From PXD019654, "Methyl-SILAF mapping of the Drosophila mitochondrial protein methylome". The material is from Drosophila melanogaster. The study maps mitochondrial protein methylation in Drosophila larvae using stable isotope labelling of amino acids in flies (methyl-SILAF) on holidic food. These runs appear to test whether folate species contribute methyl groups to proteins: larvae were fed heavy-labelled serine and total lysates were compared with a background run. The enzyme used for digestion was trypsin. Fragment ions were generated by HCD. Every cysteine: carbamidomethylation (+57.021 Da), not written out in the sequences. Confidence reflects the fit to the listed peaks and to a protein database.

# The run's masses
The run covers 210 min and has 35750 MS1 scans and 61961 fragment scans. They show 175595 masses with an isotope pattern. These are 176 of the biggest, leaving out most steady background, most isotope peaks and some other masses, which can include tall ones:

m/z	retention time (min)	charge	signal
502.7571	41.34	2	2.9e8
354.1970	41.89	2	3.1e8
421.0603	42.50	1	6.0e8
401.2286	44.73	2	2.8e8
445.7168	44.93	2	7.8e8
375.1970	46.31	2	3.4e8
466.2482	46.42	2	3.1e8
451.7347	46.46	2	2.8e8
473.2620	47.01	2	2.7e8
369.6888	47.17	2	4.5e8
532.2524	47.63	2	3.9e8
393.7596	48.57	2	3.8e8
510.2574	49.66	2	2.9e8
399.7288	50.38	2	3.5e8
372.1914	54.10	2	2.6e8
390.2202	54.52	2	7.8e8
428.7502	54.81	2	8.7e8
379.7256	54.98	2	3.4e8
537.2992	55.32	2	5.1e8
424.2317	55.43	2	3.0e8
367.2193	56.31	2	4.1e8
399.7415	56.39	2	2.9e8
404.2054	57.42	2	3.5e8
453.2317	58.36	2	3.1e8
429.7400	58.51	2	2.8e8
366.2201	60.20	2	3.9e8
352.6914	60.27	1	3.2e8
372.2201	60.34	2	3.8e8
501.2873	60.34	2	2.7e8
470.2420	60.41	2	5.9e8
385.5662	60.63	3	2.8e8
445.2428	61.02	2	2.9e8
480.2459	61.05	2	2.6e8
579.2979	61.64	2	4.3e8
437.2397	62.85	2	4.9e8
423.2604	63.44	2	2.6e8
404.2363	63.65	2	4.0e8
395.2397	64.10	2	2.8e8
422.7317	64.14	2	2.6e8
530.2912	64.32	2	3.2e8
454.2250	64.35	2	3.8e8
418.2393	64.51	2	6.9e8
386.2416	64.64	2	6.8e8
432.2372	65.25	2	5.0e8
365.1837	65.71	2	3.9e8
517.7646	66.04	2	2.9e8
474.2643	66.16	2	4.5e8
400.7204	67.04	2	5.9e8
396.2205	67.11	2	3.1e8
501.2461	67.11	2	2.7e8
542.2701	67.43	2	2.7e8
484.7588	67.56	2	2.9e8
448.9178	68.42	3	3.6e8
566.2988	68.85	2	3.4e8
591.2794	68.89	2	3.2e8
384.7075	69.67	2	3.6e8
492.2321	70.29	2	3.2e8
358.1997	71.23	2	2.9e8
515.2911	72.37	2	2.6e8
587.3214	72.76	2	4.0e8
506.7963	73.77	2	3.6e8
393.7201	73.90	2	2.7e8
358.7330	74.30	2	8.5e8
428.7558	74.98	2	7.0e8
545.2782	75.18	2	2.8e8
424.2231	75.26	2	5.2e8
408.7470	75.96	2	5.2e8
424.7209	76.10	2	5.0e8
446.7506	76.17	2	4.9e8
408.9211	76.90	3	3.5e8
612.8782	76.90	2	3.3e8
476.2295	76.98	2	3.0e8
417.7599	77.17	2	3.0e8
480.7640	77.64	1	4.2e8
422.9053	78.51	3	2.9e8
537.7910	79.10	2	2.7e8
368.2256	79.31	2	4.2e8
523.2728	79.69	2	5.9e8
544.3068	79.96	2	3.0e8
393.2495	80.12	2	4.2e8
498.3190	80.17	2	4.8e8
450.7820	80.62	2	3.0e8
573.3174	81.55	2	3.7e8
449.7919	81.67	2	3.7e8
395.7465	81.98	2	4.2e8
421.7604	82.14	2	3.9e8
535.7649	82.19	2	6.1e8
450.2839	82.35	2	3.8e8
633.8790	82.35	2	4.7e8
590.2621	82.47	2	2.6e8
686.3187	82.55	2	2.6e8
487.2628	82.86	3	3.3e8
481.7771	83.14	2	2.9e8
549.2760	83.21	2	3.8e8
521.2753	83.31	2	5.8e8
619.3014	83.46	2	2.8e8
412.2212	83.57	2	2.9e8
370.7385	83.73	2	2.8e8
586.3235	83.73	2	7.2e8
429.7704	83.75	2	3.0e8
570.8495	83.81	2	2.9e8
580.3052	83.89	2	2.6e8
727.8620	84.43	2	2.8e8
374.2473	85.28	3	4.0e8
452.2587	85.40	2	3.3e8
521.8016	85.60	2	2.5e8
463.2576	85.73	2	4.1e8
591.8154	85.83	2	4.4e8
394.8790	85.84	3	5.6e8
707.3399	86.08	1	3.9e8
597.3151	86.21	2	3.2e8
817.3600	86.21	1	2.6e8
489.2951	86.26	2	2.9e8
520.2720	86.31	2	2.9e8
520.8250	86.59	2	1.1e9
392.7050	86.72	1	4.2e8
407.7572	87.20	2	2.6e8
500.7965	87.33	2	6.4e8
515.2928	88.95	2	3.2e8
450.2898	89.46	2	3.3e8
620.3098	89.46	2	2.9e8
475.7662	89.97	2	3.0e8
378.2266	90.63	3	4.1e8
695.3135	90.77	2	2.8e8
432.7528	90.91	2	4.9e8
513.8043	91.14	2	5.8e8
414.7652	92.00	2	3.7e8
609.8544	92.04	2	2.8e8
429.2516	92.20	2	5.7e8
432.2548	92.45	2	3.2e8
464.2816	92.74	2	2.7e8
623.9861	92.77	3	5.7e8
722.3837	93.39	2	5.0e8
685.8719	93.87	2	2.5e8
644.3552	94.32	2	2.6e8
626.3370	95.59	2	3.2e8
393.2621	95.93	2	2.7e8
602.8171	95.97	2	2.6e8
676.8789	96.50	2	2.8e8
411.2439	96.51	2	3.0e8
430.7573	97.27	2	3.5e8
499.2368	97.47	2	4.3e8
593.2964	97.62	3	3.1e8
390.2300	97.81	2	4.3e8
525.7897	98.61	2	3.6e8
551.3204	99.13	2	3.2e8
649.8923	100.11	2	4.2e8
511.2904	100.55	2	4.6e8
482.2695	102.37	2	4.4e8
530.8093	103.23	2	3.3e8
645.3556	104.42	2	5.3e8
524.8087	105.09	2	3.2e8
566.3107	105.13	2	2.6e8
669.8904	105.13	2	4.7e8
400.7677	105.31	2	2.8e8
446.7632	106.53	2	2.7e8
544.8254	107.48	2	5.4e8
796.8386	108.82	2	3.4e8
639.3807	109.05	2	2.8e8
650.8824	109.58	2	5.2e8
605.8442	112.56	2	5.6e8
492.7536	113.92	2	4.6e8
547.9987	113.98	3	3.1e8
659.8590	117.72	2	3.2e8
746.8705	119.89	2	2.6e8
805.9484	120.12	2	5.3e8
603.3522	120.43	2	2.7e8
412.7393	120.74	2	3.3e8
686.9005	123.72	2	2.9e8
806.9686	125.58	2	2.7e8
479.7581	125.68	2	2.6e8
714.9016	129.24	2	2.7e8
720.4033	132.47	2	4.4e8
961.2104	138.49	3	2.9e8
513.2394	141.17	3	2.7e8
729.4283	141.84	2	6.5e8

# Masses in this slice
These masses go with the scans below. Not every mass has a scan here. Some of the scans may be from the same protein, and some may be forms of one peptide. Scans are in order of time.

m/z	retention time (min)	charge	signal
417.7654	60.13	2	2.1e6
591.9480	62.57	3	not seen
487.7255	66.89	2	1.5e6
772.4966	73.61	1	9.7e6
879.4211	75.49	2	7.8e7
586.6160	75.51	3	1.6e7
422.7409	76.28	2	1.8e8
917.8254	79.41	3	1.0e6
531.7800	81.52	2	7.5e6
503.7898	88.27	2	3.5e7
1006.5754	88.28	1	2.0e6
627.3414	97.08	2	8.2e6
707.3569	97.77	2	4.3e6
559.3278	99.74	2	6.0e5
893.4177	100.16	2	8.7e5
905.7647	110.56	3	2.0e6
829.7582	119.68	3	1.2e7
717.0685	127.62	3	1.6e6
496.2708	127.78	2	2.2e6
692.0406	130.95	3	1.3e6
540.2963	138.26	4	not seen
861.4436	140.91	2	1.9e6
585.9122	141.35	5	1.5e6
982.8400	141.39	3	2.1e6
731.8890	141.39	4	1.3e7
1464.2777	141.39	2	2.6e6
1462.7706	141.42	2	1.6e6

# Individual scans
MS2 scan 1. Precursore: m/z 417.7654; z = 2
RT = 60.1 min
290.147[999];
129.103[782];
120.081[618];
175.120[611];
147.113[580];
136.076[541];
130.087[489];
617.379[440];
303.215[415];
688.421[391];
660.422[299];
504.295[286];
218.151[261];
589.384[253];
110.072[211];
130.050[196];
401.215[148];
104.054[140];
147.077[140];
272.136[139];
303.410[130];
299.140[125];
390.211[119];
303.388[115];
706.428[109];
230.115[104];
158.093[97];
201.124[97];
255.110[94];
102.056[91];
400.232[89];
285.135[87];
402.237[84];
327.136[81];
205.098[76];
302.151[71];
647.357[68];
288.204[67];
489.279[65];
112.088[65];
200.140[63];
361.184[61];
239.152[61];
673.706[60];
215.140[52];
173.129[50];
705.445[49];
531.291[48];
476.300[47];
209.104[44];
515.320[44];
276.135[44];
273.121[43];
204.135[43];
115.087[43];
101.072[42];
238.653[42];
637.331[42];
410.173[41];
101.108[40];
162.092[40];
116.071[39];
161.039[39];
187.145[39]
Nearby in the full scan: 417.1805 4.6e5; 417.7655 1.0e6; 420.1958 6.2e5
Peptide: VRTFLAK (80%) / another sequence or form (20%)
Explained peaks:
imm(K): 101.108
imm(R-NH3): 112.088
imm(F): 120.081
y1-H2O: 129.103
y1-NH3: 130.087
y1: 147.113
y2-H2O: 200.140
y2-NH3: 201.124
y2: 218.151
b2-NH3: 239.152
a4: 476.300
b4: 504.295
a5: 589.384
b5: 617.379
a6: 660.422
b6: 688.421

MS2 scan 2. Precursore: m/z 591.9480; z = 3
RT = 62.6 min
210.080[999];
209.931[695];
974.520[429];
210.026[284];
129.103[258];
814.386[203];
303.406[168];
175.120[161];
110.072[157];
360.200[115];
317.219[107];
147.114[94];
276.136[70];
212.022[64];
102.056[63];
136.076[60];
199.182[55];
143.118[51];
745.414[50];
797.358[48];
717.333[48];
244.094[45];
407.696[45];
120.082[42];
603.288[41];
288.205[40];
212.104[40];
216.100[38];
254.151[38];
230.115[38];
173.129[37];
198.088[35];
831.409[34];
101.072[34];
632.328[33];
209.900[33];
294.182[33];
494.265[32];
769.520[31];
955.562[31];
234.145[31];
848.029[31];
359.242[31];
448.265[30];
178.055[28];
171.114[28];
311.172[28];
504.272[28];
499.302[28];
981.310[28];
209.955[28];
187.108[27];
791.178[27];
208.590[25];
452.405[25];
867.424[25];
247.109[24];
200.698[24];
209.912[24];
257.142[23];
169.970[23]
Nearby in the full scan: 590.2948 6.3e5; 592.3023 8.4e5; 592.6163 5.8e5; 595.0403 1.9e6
Peptide: LSAGLM(+15.99)GANEPNQDGQR (90%)
Explained peaks:
imm(Q): 101.072
imm(E): 102.056
a2: 173.129
y1: 175.120
b3-H2O: 254.151
b4-H2O: 311.172
y3: 360.200
y7²⁺: 407.696
y5: 603.288
y6: 717.333
y7-NH3: 797.358
y7: 814.386
b9: 831.409

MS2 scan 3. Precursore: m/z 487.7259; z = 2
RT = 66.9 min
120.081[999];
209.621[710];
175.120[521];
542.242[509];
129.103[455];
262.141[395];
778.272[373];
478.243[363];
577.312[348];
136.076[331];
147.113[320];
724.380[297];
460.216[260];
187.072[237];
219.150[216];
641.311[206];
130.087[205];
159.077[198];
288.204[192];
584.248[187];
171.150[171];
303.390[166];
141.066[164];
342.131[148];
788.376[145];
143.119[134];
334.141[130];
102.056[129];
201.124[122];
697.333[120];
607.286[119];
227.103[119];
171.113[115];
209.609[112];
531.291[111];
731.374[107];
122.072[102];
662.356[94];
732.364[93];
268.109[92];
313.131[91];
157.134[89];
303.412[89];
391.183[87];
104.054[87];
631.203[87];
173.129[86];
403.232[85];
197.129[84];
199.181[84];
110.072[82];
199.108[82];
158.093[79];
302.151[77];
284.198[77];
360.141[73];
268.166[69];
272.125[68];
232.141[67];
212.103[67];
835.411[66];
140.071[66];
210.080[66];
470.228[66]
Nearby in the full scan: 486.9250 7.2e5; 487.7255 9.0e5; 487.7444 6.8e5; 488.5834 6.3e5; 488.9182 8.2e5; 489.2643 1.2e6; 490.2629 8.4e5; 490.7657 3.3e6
Peptide: GEFVYM(+15.99)GR (99%)
Explained peaks:
imm(E): 102.056
imm(M): 104.054
imm(F): 120.081
imm(Y): 136.076
y1-NH3: 158.093
a2: 159.077
y1: 175.120
b2: 187.072
y2: 232.141
b3: 334.141
y4-CH4SO: 478.243
y4: 542.242
y5-CH4SO: 577.312
y5: 641.311
y6-CH4SO: 724.380
y6: 788.376

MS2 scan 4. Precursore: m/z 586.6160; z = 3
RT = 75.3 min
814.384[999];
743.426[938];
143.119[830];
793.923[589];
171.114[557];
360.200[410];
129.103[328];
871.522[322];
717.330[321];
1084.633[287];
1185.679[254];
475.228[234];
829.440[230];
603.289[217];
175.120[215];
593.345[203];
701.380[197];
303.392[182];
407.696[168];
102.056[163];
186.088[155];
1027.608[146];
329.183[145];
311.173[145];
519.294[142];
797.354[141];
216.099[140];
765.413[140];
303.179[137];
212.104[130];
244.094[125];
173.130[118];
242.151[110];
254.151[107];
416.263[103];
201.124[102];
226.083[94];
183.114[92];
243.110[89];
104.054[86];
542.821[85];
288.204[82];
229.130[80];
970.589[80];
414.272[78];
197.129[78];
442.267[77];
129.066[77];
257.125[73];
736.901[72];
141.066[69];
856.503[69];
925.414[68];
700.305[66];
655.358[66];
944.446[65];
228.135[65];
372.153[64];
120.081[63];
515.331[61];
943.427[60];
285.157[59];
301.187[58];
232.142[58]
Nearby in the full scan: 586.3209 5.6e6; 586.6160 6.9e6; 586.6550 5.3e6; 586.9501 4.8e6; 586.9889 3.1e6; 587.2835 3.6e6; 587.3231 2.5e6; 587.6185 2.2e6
Compared with scan 2, this peptide measures about 16.00 Da lighter. Shared peaks include that scan's y1, y3, y5, y6, y7 and y7²⁺.
Peptide: LSAGLMGANEPNQDGQR (99%)
Explained peaks:
imm(E): 102.056
imm(M): 104.054
a2: 173.130
y1: 175.120
b2-H2O: 183.114
b2: 201.124
internal SAG: 216.099
internal AGL: 242.151
internal GAN: 243.110
b3-H2O: 254.151
a4: 301.187
y2: 303.179
b4-H2O: 311.173
b4: 329.183
y3: 360.200
internal GANE: 372.153
y7²⁺: 407.696
a5: 414.272
b5: 442.267
y4: 475.228
y5: 603.289
y6-NH3: 700.305
y6: 717.330
y7-NH3: 797.354
y7: 814.384
y8-H2O: 925.414
y8: 943.427
b10: 944.446

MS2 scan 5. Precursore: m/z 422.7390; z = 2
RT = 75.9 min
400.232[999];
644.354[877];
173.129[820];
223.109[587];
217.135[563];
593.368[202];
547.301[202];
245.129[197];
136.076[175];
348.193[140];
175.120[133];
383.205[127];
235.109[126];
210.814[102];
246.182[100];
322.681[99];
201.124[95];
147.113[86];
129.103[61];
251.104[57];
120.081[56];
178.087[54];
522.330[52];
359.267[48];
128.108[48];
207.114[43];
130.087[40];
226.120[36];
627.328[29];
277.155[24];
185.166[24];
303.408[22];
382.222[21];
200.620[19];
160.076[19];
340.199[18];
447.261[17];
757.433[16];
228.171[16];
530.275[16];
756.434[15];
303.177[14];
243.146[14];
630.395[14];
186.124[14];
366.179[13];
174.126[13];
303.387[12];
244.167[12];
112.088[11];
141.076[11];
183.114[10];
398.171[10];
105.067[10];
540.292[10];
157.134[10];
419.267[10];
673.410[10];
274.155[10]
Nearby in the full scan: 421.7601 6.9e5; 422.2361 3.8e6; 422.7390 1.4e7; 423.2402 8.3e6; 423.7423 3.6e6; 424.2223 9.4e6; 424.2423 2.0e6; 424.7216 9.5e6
Peptide: SIPFPQR (99%)
Explained peaks:
imm(R-NH3): 112.088
imm(F): 120.081
a2: 173.129
y1: 175.120
b2-H2O: 183.114
b2: 201.124
internal PF-CO: 217.135
internal PQ: 226.120
internal PF: 245.129
y4²⁺: 274.155
y2: 303.177
y5²⁺: 322.681
y3-H2O: 382.222
y3-NH3: 383.205
y3: 400.232
y4-NH3: 530.275
y4: 547.301
y5-NH3: 627.328
y5: 644.354
y6: 757.433

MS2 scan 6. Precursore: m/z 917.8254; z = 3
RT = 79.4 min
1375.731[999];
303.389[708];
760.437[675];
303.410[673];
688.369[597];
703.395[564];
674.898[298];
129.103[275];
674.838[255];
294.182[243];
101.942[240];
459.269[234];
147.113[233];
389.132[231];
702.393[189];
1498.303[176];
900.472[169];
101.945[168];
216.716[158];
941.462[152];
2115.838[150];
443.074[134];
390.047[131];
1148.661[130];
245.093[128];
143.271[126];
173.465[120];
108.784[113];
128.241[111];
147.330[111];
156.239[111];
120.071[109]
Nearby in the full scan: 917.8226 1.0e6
Peptide: no peptide assigned

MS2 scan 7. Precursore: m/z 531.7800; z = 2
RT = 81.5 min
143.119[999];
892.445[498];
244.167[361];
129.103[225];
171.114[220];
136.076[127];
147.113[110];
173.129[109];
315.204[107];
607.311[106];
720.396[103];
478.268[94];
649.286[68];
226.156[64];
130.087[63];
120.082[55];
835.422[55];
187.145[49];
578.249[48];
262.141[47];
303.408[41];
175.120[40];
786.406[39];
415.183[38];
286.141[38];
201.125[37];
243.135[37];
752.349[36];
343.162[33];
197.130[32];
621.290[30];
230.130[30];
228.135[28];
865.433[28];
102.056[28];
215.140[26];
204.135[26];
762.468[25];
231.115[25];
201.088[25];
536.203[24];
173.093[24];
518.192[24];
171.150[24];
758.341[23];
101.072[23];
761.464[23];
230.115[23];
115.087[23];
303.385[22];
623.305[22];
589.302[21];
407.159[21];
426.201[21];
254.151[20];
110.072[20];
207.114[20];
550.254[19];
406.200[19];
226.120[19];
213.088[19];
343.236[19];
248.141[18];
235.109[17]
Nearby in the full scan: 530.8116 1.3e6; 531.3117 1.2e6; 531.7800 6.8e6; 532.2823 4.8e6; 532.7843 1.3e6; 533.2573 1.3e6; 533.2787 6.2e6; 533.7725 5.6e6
Peptide: GIGDIEYAPK (99%)
Explained peaks:
imm(E): 102.056
y1-H2O: 129.103
y1-NH3: 130.087
imm(Y): 136.076
a2: 143.119
y1: 147.113
b2: 171.114
internal YA-CO: 207.114
internal IE-CO: 215.140
y2-H2O: 226.156
b3: 228.135
internal YA: 235.109
internal IE: 243.135
y2: 244.167
internal IGD: 286.141
y3: 315.204
b4: 343.162
internal IEY: 406.200
internal GDIE: 415.183
y4: 478.268
y5-H2O: 589.302
y5: 607.311
y6: 720.396
y7: 835.422
y8: 892.445

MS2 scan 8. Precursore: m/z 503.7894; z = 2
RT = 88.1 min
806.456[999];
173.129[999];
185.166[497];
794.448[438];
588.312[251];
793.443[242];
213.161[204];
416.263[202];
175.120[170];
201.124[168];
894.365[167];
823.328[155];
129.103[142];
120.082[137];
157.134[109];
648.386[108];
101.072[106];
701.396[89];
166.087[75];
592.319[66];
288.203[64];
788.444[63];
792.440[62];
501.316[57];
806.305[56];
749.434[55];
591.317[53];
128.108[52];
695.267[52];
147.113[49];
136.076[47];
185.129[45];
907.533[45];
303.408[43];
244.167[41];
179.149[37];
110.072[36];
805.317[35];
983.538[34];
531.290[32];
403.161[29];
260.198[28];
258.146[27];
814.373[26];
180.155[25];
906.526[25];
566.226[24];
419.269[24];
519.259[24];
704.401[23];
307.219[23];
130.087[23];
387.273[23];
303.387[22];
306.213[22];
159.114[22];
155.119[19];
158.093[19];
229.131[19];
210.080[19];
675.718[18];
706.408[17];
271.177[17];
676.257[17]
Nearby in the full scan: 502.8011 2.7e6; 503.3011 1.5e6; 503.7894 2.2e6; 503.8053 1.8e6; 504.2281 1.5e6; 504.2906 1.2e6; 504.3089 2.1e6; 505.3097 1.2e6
Peptide: TVGTFNVIR (99%)
Explained peaks:
imm(F): 120.082
y1-NH3: 158.093
a2: 173.129
y1: 175.120
internal VI-CO: 185.166
b2: 201.124
internal VI: 213.161
b3: 258.146
y2-NH3: 271.177
y2: 288.203
y3: 387.273
y4: 501.316
y5: 648.386
y6: 749.434
y7-H2O: 788.444
y7: 806.456

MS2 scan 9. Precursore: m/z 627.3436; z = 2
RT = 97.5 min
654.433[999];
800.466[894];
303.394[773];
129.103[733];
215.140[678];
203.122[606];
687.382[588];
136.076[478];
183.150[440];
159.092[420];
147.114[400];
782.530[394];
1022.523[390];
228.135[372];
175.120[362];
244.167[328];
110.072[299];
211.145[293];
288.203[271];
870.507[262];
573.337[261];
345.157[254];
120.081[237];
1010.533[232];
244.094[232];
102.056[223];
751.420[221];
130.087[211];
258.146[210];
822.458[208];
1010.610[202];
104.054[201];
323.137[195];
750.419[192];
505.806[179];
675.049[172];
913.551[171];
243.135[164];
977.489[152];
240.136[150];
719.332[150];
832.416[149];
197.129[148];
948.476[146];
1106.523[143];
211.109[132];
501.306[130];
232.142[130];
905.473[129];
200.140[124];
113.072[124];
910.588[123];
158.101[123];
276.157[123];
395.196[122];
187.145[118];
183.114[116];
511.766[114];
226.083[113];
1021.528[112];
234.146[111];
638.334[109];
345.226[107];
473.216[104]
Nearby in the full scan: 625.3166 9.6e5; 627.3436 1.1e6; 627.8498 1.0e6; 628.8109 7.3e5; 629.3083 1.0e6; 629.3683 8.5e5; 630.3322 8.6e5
Peptide: ENPLLNGEVIR (90%)
Explained peaks:
a1: 102.056
y1: 175.120
b2-H2O: 226.083
b2: 244.094
y2: 288.203
b3-H2O: 323.137
y9²⁺: 505.806
y5: 573.337
y6: 687.382
y7: 800.466
y8: 913.551
b9-H2O: 948.476
y9: 1010.610

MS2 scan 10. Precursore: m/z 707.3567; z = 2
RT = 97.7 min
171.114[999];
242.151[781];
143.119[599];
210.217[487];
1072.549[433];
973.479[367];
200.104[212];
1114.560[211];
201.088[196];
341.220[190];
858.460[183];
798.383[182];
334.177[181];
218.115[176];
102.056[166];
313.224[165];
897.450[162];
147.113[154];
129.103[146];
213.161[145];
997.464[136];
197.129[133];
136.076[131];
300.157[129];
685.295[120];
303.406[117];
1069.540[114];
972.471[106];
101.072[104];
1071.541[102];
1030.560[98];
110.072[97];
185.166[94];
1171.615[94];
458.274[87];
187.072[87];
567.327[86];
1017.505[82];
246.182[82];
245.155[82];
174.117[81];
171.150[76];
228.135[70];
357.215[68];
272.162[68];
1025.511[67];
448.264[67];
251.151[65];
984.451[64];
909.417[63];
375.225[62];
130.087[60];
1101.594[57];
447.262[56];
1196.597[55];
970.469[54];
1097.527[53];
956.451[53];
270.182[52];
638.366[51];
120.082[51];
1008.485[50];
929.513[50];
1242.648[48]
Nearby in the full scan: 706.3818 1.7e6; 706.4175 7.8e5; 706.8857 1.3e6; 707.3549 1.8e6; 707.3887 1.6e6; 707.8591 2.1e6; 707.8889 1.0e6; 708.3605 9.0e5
Peptide: LGEPSEYAHLVQA (99%)
Explained peaks:
imm(Q): 101.072
imm(E): 102.056
imm(H): 110.072
imm(Y): 136.076
a2: 143.119
b2: 171.114
y2-H2O: 200.104
y2-NH3: 201.088
y2: 218.115
a3: 272.162
b3: 300.157
internal LVQ: 341.220
y5: 567.327
y6: 638.366
internal PSEYAH: 685.295
a9: 956.451
b9: 984.451
y9: 1017.505
a10: 1069.540
b10: 1097.527
y10: 1114.560
b11: 1196.597

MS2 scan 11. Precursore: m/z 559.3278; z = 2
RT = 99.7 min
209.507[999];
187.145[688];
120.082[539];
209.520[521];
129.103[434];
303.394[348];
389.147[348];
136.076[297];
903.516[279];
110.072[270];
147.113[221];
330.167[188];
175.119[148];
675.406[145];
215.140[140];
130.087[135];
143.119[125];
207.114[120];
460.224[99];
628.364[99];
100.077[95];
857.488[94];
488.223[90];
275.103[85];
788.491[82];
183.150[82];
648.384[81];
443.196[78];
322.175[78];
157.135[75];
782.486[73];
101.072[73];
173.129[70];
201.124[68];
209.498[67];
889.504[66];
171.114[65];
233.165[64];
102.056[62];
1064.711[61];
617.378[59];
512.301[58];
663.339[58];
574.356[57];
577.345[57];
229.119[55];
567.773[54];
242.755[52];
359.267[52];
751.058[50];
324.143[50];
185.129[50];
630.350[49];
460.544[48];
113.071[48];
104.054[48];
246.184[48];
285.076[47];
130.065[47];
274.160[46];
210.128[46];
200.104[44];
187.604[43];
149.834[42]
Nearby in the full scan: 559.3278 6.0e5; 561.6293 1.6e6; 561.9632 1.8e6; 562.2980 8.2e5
Peptide: TLDLTSQLVK (99%)
Explained peaks:
imm(Q): 101.072
y1-H2O: 129.103
y1-NH3: 130.087
y1: 147.113
a2: 187.145
b2: 215.140
y2: 246.184
b3: 330.167
y3: 359.267
y5: 574.356
y6: 675.406
y7: 788.491
y8: 903.516

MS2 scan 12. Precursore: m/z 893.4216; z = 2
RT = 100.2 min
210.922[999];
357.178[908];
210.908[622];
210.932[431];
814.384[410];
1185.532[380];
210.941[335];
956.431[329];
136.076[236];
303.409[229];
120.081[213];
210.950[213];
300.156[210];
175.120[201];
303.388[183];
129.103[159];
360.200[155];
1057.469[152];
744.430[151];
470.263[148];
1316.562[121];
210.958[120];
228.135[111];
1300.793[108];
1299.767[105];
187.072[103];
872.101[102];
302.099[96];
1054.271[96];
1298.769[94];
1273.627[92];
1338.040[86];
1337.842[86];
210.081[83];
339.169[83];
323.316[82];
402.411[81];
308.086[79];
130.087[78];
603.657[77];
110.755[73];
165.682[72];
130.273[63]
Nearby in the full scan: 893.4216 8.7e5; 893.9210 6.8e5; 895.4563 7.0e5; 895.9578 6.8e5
Against scan 4, the neutral mass is about 28.00 Da heavier. Shared peaks include scan 4's y1, y3 and y7. Moved by the same mass: scan 4's b4 to 357.178, b5 to 470.263.
Peptide: (+27.99)-LSAGLMGANEPNQDGQR (85%) / another sequence or form (15%)
Explained peaks:
y1: 175.120
b3: 300.156
b4-H2O: 339.169
b4: 357.178
y3: 360.200
b5: 470.263
y7: 814.384
y9: 1057.469
y11: 1185.532
y12: 1316.562

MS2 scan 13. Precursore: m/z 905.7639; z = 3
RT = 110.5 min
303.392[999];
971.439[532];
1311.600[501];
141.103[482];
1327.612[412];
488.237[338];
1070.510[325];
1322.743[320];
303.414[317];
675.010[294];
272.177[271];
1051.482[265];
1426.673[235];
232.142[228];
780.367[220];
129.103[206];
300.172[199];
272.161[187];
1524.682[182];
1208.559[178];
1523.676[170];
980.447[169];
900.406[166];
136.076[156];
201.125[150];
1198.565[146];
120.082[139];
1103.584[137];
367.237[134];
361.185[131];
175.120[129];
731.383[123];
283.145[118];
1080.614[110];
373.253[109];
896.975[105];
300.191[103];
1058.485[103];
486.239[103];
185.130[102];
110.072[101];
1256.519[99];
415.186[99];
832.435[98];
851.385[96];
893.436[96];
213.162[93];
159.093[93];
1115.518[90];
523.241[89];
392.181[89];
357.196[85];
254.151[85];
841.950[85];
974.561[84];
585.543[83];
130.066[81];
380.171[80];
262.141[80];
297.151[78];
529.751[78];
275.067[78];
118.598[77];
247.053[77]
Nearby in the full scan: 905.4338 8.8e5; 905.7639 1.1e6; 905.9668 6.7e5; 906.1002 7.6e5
Peptide: LWGELAAAAGHNPDPYAAEYQQEGR via the M+1 peak (90%) / LWGELAAAAGHN(+0.98)PDPYAAEYQQEGR (5%)
Explained peaks for the leading candidate:
imm(H): 110.072
imm(Y): 136.076
imm(W): 159.093
y1: 175.120
y2: 232.142
a2: 272.177
b2: 300.172
b3: 357.196
y3: 361.185
internal AGHN: 380.171
b4: 486.239
y6: 780.367
y8: 980.447
y9: 1051.482
y20²⁺: 1058.485
y11: 1311.600
y13: 1523.676
y13+i: 1524.682

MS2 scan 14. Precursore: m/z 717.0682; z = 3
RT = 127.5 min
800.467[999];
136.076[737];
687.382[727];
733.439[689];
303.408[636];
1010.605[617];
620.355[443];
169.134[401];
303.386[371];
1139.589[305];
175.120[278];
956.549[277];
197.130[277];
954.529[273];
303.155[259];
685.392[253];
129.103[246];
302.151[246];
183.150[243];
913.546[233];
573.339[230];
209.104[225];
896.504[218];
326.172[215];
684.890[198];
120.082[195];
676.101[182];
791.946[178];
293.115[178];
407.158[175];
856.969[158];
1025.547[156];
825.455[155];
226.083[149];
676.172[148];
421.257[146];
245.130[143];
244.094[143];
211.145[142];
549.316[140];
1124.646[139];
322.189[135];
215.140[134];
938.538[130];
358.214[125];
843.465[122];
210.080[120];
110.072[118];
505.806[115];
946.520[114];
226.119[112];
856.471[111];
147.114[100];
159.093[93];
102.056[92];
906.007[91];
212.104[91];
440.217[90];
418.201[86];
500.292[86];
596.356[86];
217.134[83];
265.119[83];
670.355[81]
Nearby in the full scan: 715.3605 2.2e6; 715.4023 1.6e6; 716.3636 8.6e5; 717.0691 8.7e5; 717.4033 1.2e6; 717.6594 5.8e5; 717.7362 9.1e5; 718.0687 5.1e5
Relative to scan 9, this peptide measures about 895.51 Da heavier. The peaks in common include that scan's y1, y5, y6, y7, y8, y9 and y9²⁺. Moved by the same mass: scan 9's b2 to 1139.589 (b10 here).
Peptide: AHLVQAIYENPLLNGEVIR (99%)
Explained peaks:
imm(E): 102.056
imm(H): 110.072
imm(Y): 136.076
y1: 175.120
internal PL-CO: 183.150
b2: 209.104
internal PL: 211.145
internal NP: 212.104
internal EN-H2O: 226.083
internal EN: 244.094
internal YE-CO: 265.119
internal YE: 293.115
b3: 322.189
b7-H2O²⁺: 358.214
internal YEN: 407.158
b4: 421.257
y9²⁺: 505.806
b5: 549.316
y5: 573.339
b6: 620.355
y6-NH3: 670.355
y6: 687.382
b7: 733.439
y7: 800.467
b8: 896.504
y8: 913.546
y9: 1010.605
b9: 1025.547
y10: 1124.646
b10: 1139.589

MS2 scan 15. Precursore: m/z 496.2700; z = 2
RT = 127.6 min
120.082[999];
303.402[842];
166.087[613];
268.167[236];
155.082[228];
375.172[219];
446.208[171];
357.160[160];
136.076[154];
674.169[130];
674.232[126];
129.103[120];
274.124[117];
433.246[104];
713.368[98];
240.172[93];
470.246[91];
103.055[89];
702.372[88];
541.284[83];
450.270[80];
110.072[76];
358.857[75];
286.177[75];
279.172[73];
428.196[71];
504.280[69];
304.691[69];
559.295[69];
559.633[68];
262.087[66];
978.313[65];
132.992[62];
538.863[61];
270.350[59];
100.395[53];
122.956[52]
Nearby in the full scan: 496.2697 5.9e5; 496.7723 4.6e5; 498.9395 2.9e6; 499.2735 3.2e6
Peptide: ICTIAPGLF (99%)
Explained peaks:
imm(F): 120.082
internal PG: 155.082
y1: 166.087
internal CT: 262.087
internal PGL: 268.167
b2: 274.124
y2: 279.172
internal TIA: 286.177
b3-H2O: 357.160
b3: 375.172
y4: 433.246
internal CTIA: 446.208
b4-H2O: 470.246
y5: 504.280
b5-H2O: 541.284
b5: 559.295
b7: 713.368

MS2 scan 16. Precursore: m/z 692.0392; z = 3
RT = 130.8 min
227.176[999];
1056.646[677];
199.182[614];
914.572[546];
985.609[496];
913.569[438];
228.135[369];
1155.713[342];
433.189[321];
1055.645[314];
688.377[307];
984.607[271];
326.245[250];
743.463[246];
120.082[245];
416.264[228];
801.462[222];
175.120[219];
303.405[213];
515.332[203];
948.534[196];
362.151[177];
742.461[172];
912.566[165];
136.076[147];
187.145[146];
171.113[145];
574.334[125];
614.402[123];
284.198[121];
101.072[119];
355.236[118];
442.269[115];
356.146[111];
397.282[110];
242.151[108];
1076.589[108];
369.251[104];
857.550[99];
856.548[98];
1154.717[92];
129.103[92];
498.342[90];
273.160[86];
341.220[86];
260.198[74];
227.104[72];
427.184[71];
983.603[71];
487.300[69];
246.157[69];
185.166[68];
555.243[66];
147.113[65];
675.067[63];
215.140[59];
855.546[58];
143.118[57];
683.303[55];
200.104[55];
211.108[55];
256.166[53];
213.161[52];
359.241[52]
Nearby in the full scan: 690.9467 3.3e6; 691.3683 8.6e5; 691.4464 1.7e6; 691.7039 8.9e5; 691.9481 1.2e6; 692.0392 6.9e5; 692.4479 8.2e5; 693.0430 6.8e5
Peptide: INITPEEAQQFLNSAQLR via the M+2 peak (98%)
Explained peaks:
imm(Q): 101.072
imm(F): 120.082
y1: 175.120
b2-NH3: 211.108
b2: 228.135
b3: 341.220
y3: 416.264
b4: 442.269
y4: 487.300
y5: 574.334
y6: 688.377
y7: 801.462
y8: 948.534
y9: 1076.589

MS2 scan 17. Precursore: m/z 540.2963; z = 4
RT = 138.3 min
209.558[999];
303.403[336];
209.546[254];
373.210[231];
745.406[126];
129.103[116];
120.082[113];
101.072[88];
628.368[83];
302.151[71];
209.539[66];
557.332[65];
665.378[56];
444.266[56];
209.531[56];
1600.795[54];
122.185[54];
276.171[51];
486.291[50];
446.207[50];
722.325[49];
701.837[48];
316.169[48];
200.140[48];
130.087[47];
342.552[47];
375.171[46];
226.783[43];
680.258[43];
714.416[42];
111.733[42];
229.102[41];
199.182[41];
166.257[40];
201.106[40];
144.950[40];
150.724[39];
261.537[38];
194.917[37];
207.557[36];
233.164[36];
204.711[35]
Peptide: ICTIAPGLFNTPMLAALPEK via the M+1 peak (90%)
Explained peaks:
imm(F): 120.082
y1-H2O: 129.103
y1-NH3: 130.087
y3: 373.210
b3: 375.171
y4: 486.291
y5: 557.332
y6: 628.368

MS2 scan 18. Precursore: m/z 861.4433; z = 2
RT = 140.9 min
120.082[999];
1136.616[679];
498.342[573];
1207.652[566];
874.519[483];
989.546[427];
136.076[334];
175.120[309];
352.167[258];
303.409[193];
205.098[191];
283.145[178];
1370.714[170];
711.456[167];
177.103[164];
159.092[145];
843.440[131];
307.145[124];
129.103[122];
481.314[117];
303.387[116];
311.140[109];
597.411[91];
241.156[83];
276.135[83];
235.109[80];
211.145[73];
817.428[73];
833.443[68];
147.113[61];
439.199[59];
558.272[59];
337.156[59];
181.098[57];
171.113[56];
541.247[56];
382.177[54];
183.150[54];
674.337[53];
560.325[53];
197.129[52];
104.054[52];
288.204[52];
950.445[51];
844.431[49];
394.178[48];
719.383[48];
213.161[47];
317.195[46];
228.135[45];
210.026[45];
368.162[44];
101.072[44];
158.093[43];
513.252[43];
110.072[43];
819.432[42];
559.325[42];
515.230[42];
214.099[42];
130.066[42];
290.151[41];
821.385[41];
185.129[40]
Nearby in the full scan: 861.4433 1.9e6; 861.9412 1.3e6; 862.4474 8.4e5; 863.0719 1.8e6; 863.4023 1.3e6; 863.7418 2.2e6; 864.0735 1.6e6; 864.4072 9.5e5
Peptide: GFFYAFDYNVPLLR (99%)
Explained peaks:
imm(F): 120.082
imm(Y): 136.076
y1-NH3: 158.093
y1: 175.120
a2: 177.103
internal PL-CO: 183.150
internal VP: 197.129
b2: 205.098
internal PL: 211.145
internal YA: 235.109
internal FY-CO: 283.145
y2: 288.204
internal FY: 311.140
b3: 352.167
internal FYA: 382.177
y4-NH3: 481.314
y4: 498.342
b4: 515.230
y5: 597.411
y6: 711.456
y7: 874.519
y8: 989.546
y9: 1136.616
y10: 1207.652
y11: 1370.714

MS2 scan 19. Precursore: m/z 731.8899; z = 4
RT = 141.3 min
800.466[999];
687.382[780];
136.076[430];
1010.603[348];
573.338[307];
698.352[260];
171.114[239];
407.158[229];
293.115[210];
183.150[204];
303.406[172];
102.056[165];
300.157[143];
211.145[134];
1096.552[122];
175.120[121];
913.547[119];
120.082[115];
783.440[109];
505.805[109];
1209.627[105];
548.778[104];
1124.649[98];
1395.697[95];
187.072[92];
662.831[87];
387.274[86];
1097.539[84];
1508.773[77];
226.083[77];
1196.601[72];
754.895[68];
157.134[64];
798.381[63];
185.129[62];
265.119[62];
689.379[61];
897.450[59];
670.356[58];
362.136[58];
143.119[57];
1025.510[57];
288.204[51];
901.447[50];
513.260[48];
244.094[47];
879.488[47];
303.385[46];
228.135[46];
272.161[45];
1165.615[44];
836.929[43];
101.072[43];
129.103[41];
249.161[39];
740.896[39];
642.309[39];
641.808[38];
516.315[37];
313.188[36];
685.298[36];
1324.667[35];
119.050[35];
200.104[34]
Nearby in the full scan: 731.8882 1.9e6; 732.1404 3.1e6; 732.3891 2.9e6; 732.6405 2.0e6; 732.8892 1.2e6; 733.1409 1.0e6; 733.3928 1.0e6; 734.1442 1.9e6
Relative to scan 14, this peptide measures about 775.35 Da heavier. Recurring here: that scan's y1, y5, y6, y7, y8, y9, y9²⁺ and y10. Shifted by that mass: that scan's b3 to 1097.539 (b10 here), b4 to 1196.601 (b11 here), b5 to 1324.667 (b12 here), b6 to 1395.697 (b13 here), b7 to 1508.773 (b14 here).
Peptide: LGEPSEYAHLVQAIYENPLLNGEVIR (99%)
Explained peaks:
imm(Q): 101.072
imm(E): 102.056
imm(Y): 136.076
a2: 143.119
internal AI-CO: 157.134
b2: 171.114
y1: 175.120
internal PL-CO: 183.150
internal AI: 185.129
internal GE: 187.072
internal QA: 200.104
internal PL: 211.145
internal EN-H2O: 226.083
internal VQ: 228.135
internal EN: 244.094
internal EY-CO: 265.119
a3: 272.161
y2: 288.204
internal EY: 293.115
b3: 300.157
internal QAI: 313.188
y3: 387.274
internal YEN: 407.158
y9²⁺: 505.805
y4: 516.315
y5: 573.338
b12²⁺: 662.831
y6-NH3: 670.356
internal PSEYAH: 685.298
y6: 687.382
b13²⁺: 698.352
b14²⁺: 754.895
y7-NH3: 783.440
y7: 800.466
y8: 913.547
y9: 1010.603
b10: 1097.539
y10: 1124.649
b11: 1196.601
b12: 1324.667
b13: 1395.697
b14: 1508.773

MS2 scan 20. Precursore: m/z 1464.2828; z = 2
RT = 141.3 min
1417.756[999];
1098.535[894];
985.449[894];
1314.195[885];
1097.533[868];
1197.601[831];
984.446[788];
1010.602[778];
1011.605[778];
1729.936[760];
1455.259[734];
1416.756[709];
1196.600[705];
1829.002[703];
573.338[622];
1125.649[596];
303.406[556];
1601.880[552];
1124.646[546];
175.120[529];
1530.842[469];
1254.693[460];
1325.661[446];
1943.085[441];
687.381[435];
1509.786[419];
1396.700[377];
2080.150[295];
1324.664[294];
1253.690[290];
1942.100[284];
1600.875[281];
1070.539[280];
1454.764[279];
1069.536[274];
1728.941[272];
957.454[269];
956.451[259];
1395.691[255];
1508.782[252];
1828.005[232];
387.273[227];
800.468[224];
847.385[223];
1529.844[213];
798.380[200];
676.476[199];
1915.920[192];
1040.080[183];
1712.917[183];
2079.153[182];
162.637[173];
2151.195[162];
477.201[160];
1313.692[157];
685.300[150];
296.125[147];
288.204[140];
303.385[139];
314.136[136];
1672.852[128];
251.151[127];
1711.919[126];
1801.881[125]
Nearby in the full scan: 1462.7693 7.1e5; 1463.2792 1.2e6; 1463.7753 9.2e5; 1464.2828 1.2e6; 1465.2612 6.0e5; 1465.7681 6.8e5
Peptide: LGEPSEYAHLVQ(+0.98)AIYENPLLNGEVIR via the M+2 peak (75%) / LGEPSEYAHLVQAIYEN(+0.98)PLLNGEVIR via the M+2 peak (10%) / LGEPSEYAHLVQAIYENPLLNGEVIR via the M+3 peak (5%)
Explained peaks for the leading candidate:
y1: 175.120
internal HL: 251.151
y2: 288.204
internal EPS-H2O: 296.125
internal EPS: 314.136
y3: 387.273
internal PSEY: 477.201
y5: 573.338
internal PSEYAH: 685.300
y6: 687.381
y7: 800.468
b8: 847.385
a9: 956.451
a9+i: 957.454
b9: 984.446
b9+i: 985.449
y9: 1010.602
y9+i: 1011.605
y18²⁺: 1040.080
a10: 1069.536
a10+i: 1070.539
b10: 1097.533
b10+i: 1098.535
y10: 1124.646
y10+i: 1125.649
b11: 1196.600
b11+i: 1197.601
y11: 1253.690
y11+i: 1254.693
y23²⁺: 1313.692
y23²⁺+i: 1314.195
b12: 1325.661
b13: 1396.700
y12: 1416.756
y12+i: 1417.756
p-NH3²⁺: 1454.764
p-NH3²⁺+i: 1455.259
b14: 1509.786
y13: 1529.844
y13+i: 1530.842
y14: 1600.875
y14+i: 1601.880
b15: 1672.852
y15-H2O: 1711.919
y15-NH3: 1712.917
y15: 1729.936
b16: 1801.881
y16: 1829.002
b17: 1915.920
y17: 1942.100
y18: 2079.153
y18+i: 2080.150

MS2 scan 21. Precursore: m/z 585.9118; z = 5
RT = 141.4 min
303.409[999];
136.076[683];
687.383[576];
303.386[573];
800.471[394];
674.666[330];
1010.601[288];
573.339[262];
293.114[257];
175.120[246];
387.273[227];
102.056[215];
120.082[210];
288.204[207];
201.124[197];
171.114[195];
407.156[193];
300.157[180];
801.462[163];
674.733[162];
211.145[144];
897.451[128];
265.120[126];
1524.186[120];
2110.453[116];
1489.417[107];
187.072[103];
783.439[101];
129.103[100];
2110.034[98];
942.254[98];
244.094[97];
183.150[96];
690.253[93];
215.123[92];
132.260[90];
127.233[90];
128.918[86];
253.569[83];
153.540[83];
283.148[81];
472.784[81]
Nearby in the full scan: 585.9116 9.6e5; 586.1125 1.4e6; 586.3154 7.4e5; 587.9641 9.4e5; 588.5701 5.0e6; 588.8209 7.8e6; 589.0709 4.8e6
Peptide: LGEPSEYAHLVQAIYENPLLNGEVIR via the M+1 peak (85%) / another sequence or form (15%)
Explained peaks:
imm(E): 102.056
imm(Y): 136.076
b2: 171.114
y1: 175.120
y2: 288.204
b3: 300.157
y3: 387.273
internal YEN: 407.156
y5: 573.339
y6: 687.383
y7-NH3: 783.439
y7: 800.471
y9: 1010.601

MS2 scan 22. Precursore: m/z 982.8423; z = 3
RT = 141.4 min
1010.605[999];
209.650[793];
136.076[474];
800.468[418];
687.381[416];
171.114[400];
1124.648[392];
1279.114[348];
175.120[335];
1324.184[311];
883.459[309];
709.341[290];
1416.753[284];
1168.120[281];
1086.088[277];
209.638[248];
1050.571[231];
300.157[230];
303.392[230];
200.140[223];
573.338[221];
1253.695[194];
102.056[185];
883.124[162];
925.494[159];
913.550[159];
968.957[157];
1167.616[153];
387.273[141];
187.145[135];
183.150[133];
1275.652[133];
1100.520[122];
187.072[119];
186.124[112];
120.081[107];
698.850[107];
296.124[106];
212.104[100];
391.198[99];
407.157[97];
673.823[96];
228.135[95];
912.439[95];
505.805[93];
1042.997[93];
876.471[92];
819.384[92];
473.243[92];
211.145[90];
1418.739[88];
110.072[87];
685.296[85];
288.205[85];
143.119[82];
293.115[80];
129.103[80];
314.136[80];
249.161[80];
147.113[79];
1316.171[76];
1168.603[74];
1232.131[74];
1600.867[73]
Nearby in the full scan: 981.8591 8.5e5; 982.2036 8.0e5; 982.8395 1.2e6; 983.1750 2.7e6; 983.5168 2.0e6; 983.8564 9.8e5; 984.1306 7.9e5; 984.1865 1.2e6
Peptide: not identified

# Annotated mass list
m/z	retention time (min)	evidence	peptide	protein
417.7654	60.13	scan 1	VRTFLAK (uncertain)	scu, if the peptide is right
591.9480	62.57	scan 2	LSAGLM(+15.99)GANEPNQDGQR	scu
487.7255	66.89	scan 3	GEFVYM(+15.99)GR	Cpr67B
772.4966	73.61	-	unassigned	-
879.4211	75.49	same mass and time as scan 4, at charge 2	LSAGLMGANEPNQDGQR	scu
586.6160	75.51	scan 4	LSAGLMGANEPNQDGQR	scu
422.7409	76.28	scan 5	SIPFPQR	scu
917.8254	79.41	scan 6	unassigned	-
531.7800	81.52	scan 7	GIGDIEYAPK	Cpr67B
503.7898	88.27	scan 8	TVGTFNVIR	scu
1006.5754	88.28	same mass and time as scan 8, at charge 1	TVGTFNVIR	scu
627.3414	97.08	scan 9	ENPLLNGEVIR	scu
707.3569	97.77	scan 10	LGEPSEYAHLVQA	scu
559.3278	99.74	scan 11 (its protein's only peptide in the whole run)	TLDLTSQLVK	Dolichyl-diphosphooligosaccharide--protein glycosyltransferase subunit 1 (R9S0M5) (rests on one peptide)
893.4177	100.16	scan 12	(+27.99)-LSAGLMGANEPNQDGQR	scu
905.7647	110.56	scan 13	LWGELAAAAGHNPDPYAAEYQQEGR via the M+1 peak	Cpr67B
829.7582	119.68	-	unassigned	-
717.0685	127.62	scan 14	AHLVQAIYENPLLNGEVIR	scu
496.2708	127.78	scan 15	ICTIAPGLF	scu
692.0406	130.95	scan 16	INITPEEAQQFLNSAQLR via the M+2 peak	Cpr67B
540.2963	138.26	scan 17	ICTIAPGLFNTPMLAALPEK via the M+1 peak	scu
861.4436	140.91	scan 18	GFFYAFDYNVPLLR	Cpr67B
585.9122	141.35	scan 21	LGEPSEYAHLVQAIYENPLLNGEVIR via the M+1 peak	scu
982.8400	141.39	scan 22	unassigned	-
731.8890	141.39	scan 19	LGEPSEYAHLVQAIYENPLLNGEVIR	scu
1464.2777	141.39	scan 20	LGEPSEYAHLVQ(+0.98)AIYENPLLNGEVIR via the M+2 peak (uncertain)	scu
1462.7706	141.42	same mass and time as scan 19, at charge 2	LGEPSEYAHLVQAIYENPLLNGEVIR	scu

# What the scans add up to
- Scans 2, 4, 5, 8, 9, 10, 12, 14, 15, 17, 19, 20 and 21: 9 peptides of 3-hydroxyacyl-CoA dehydrogenase type-2 (scu, O18404). These scans cover residues 116-141, 187-206 and 214-246 of its 255 residues. Scan 1 may belong here too.
- Scans 3, 7, 13, 16 and 18: 5 peptides of Cuticular protein 67B (Cpr67B, Q9VSY0). These scans cover residues 23-50, 64-71, 174-198 and 228-241 of its 260 residues.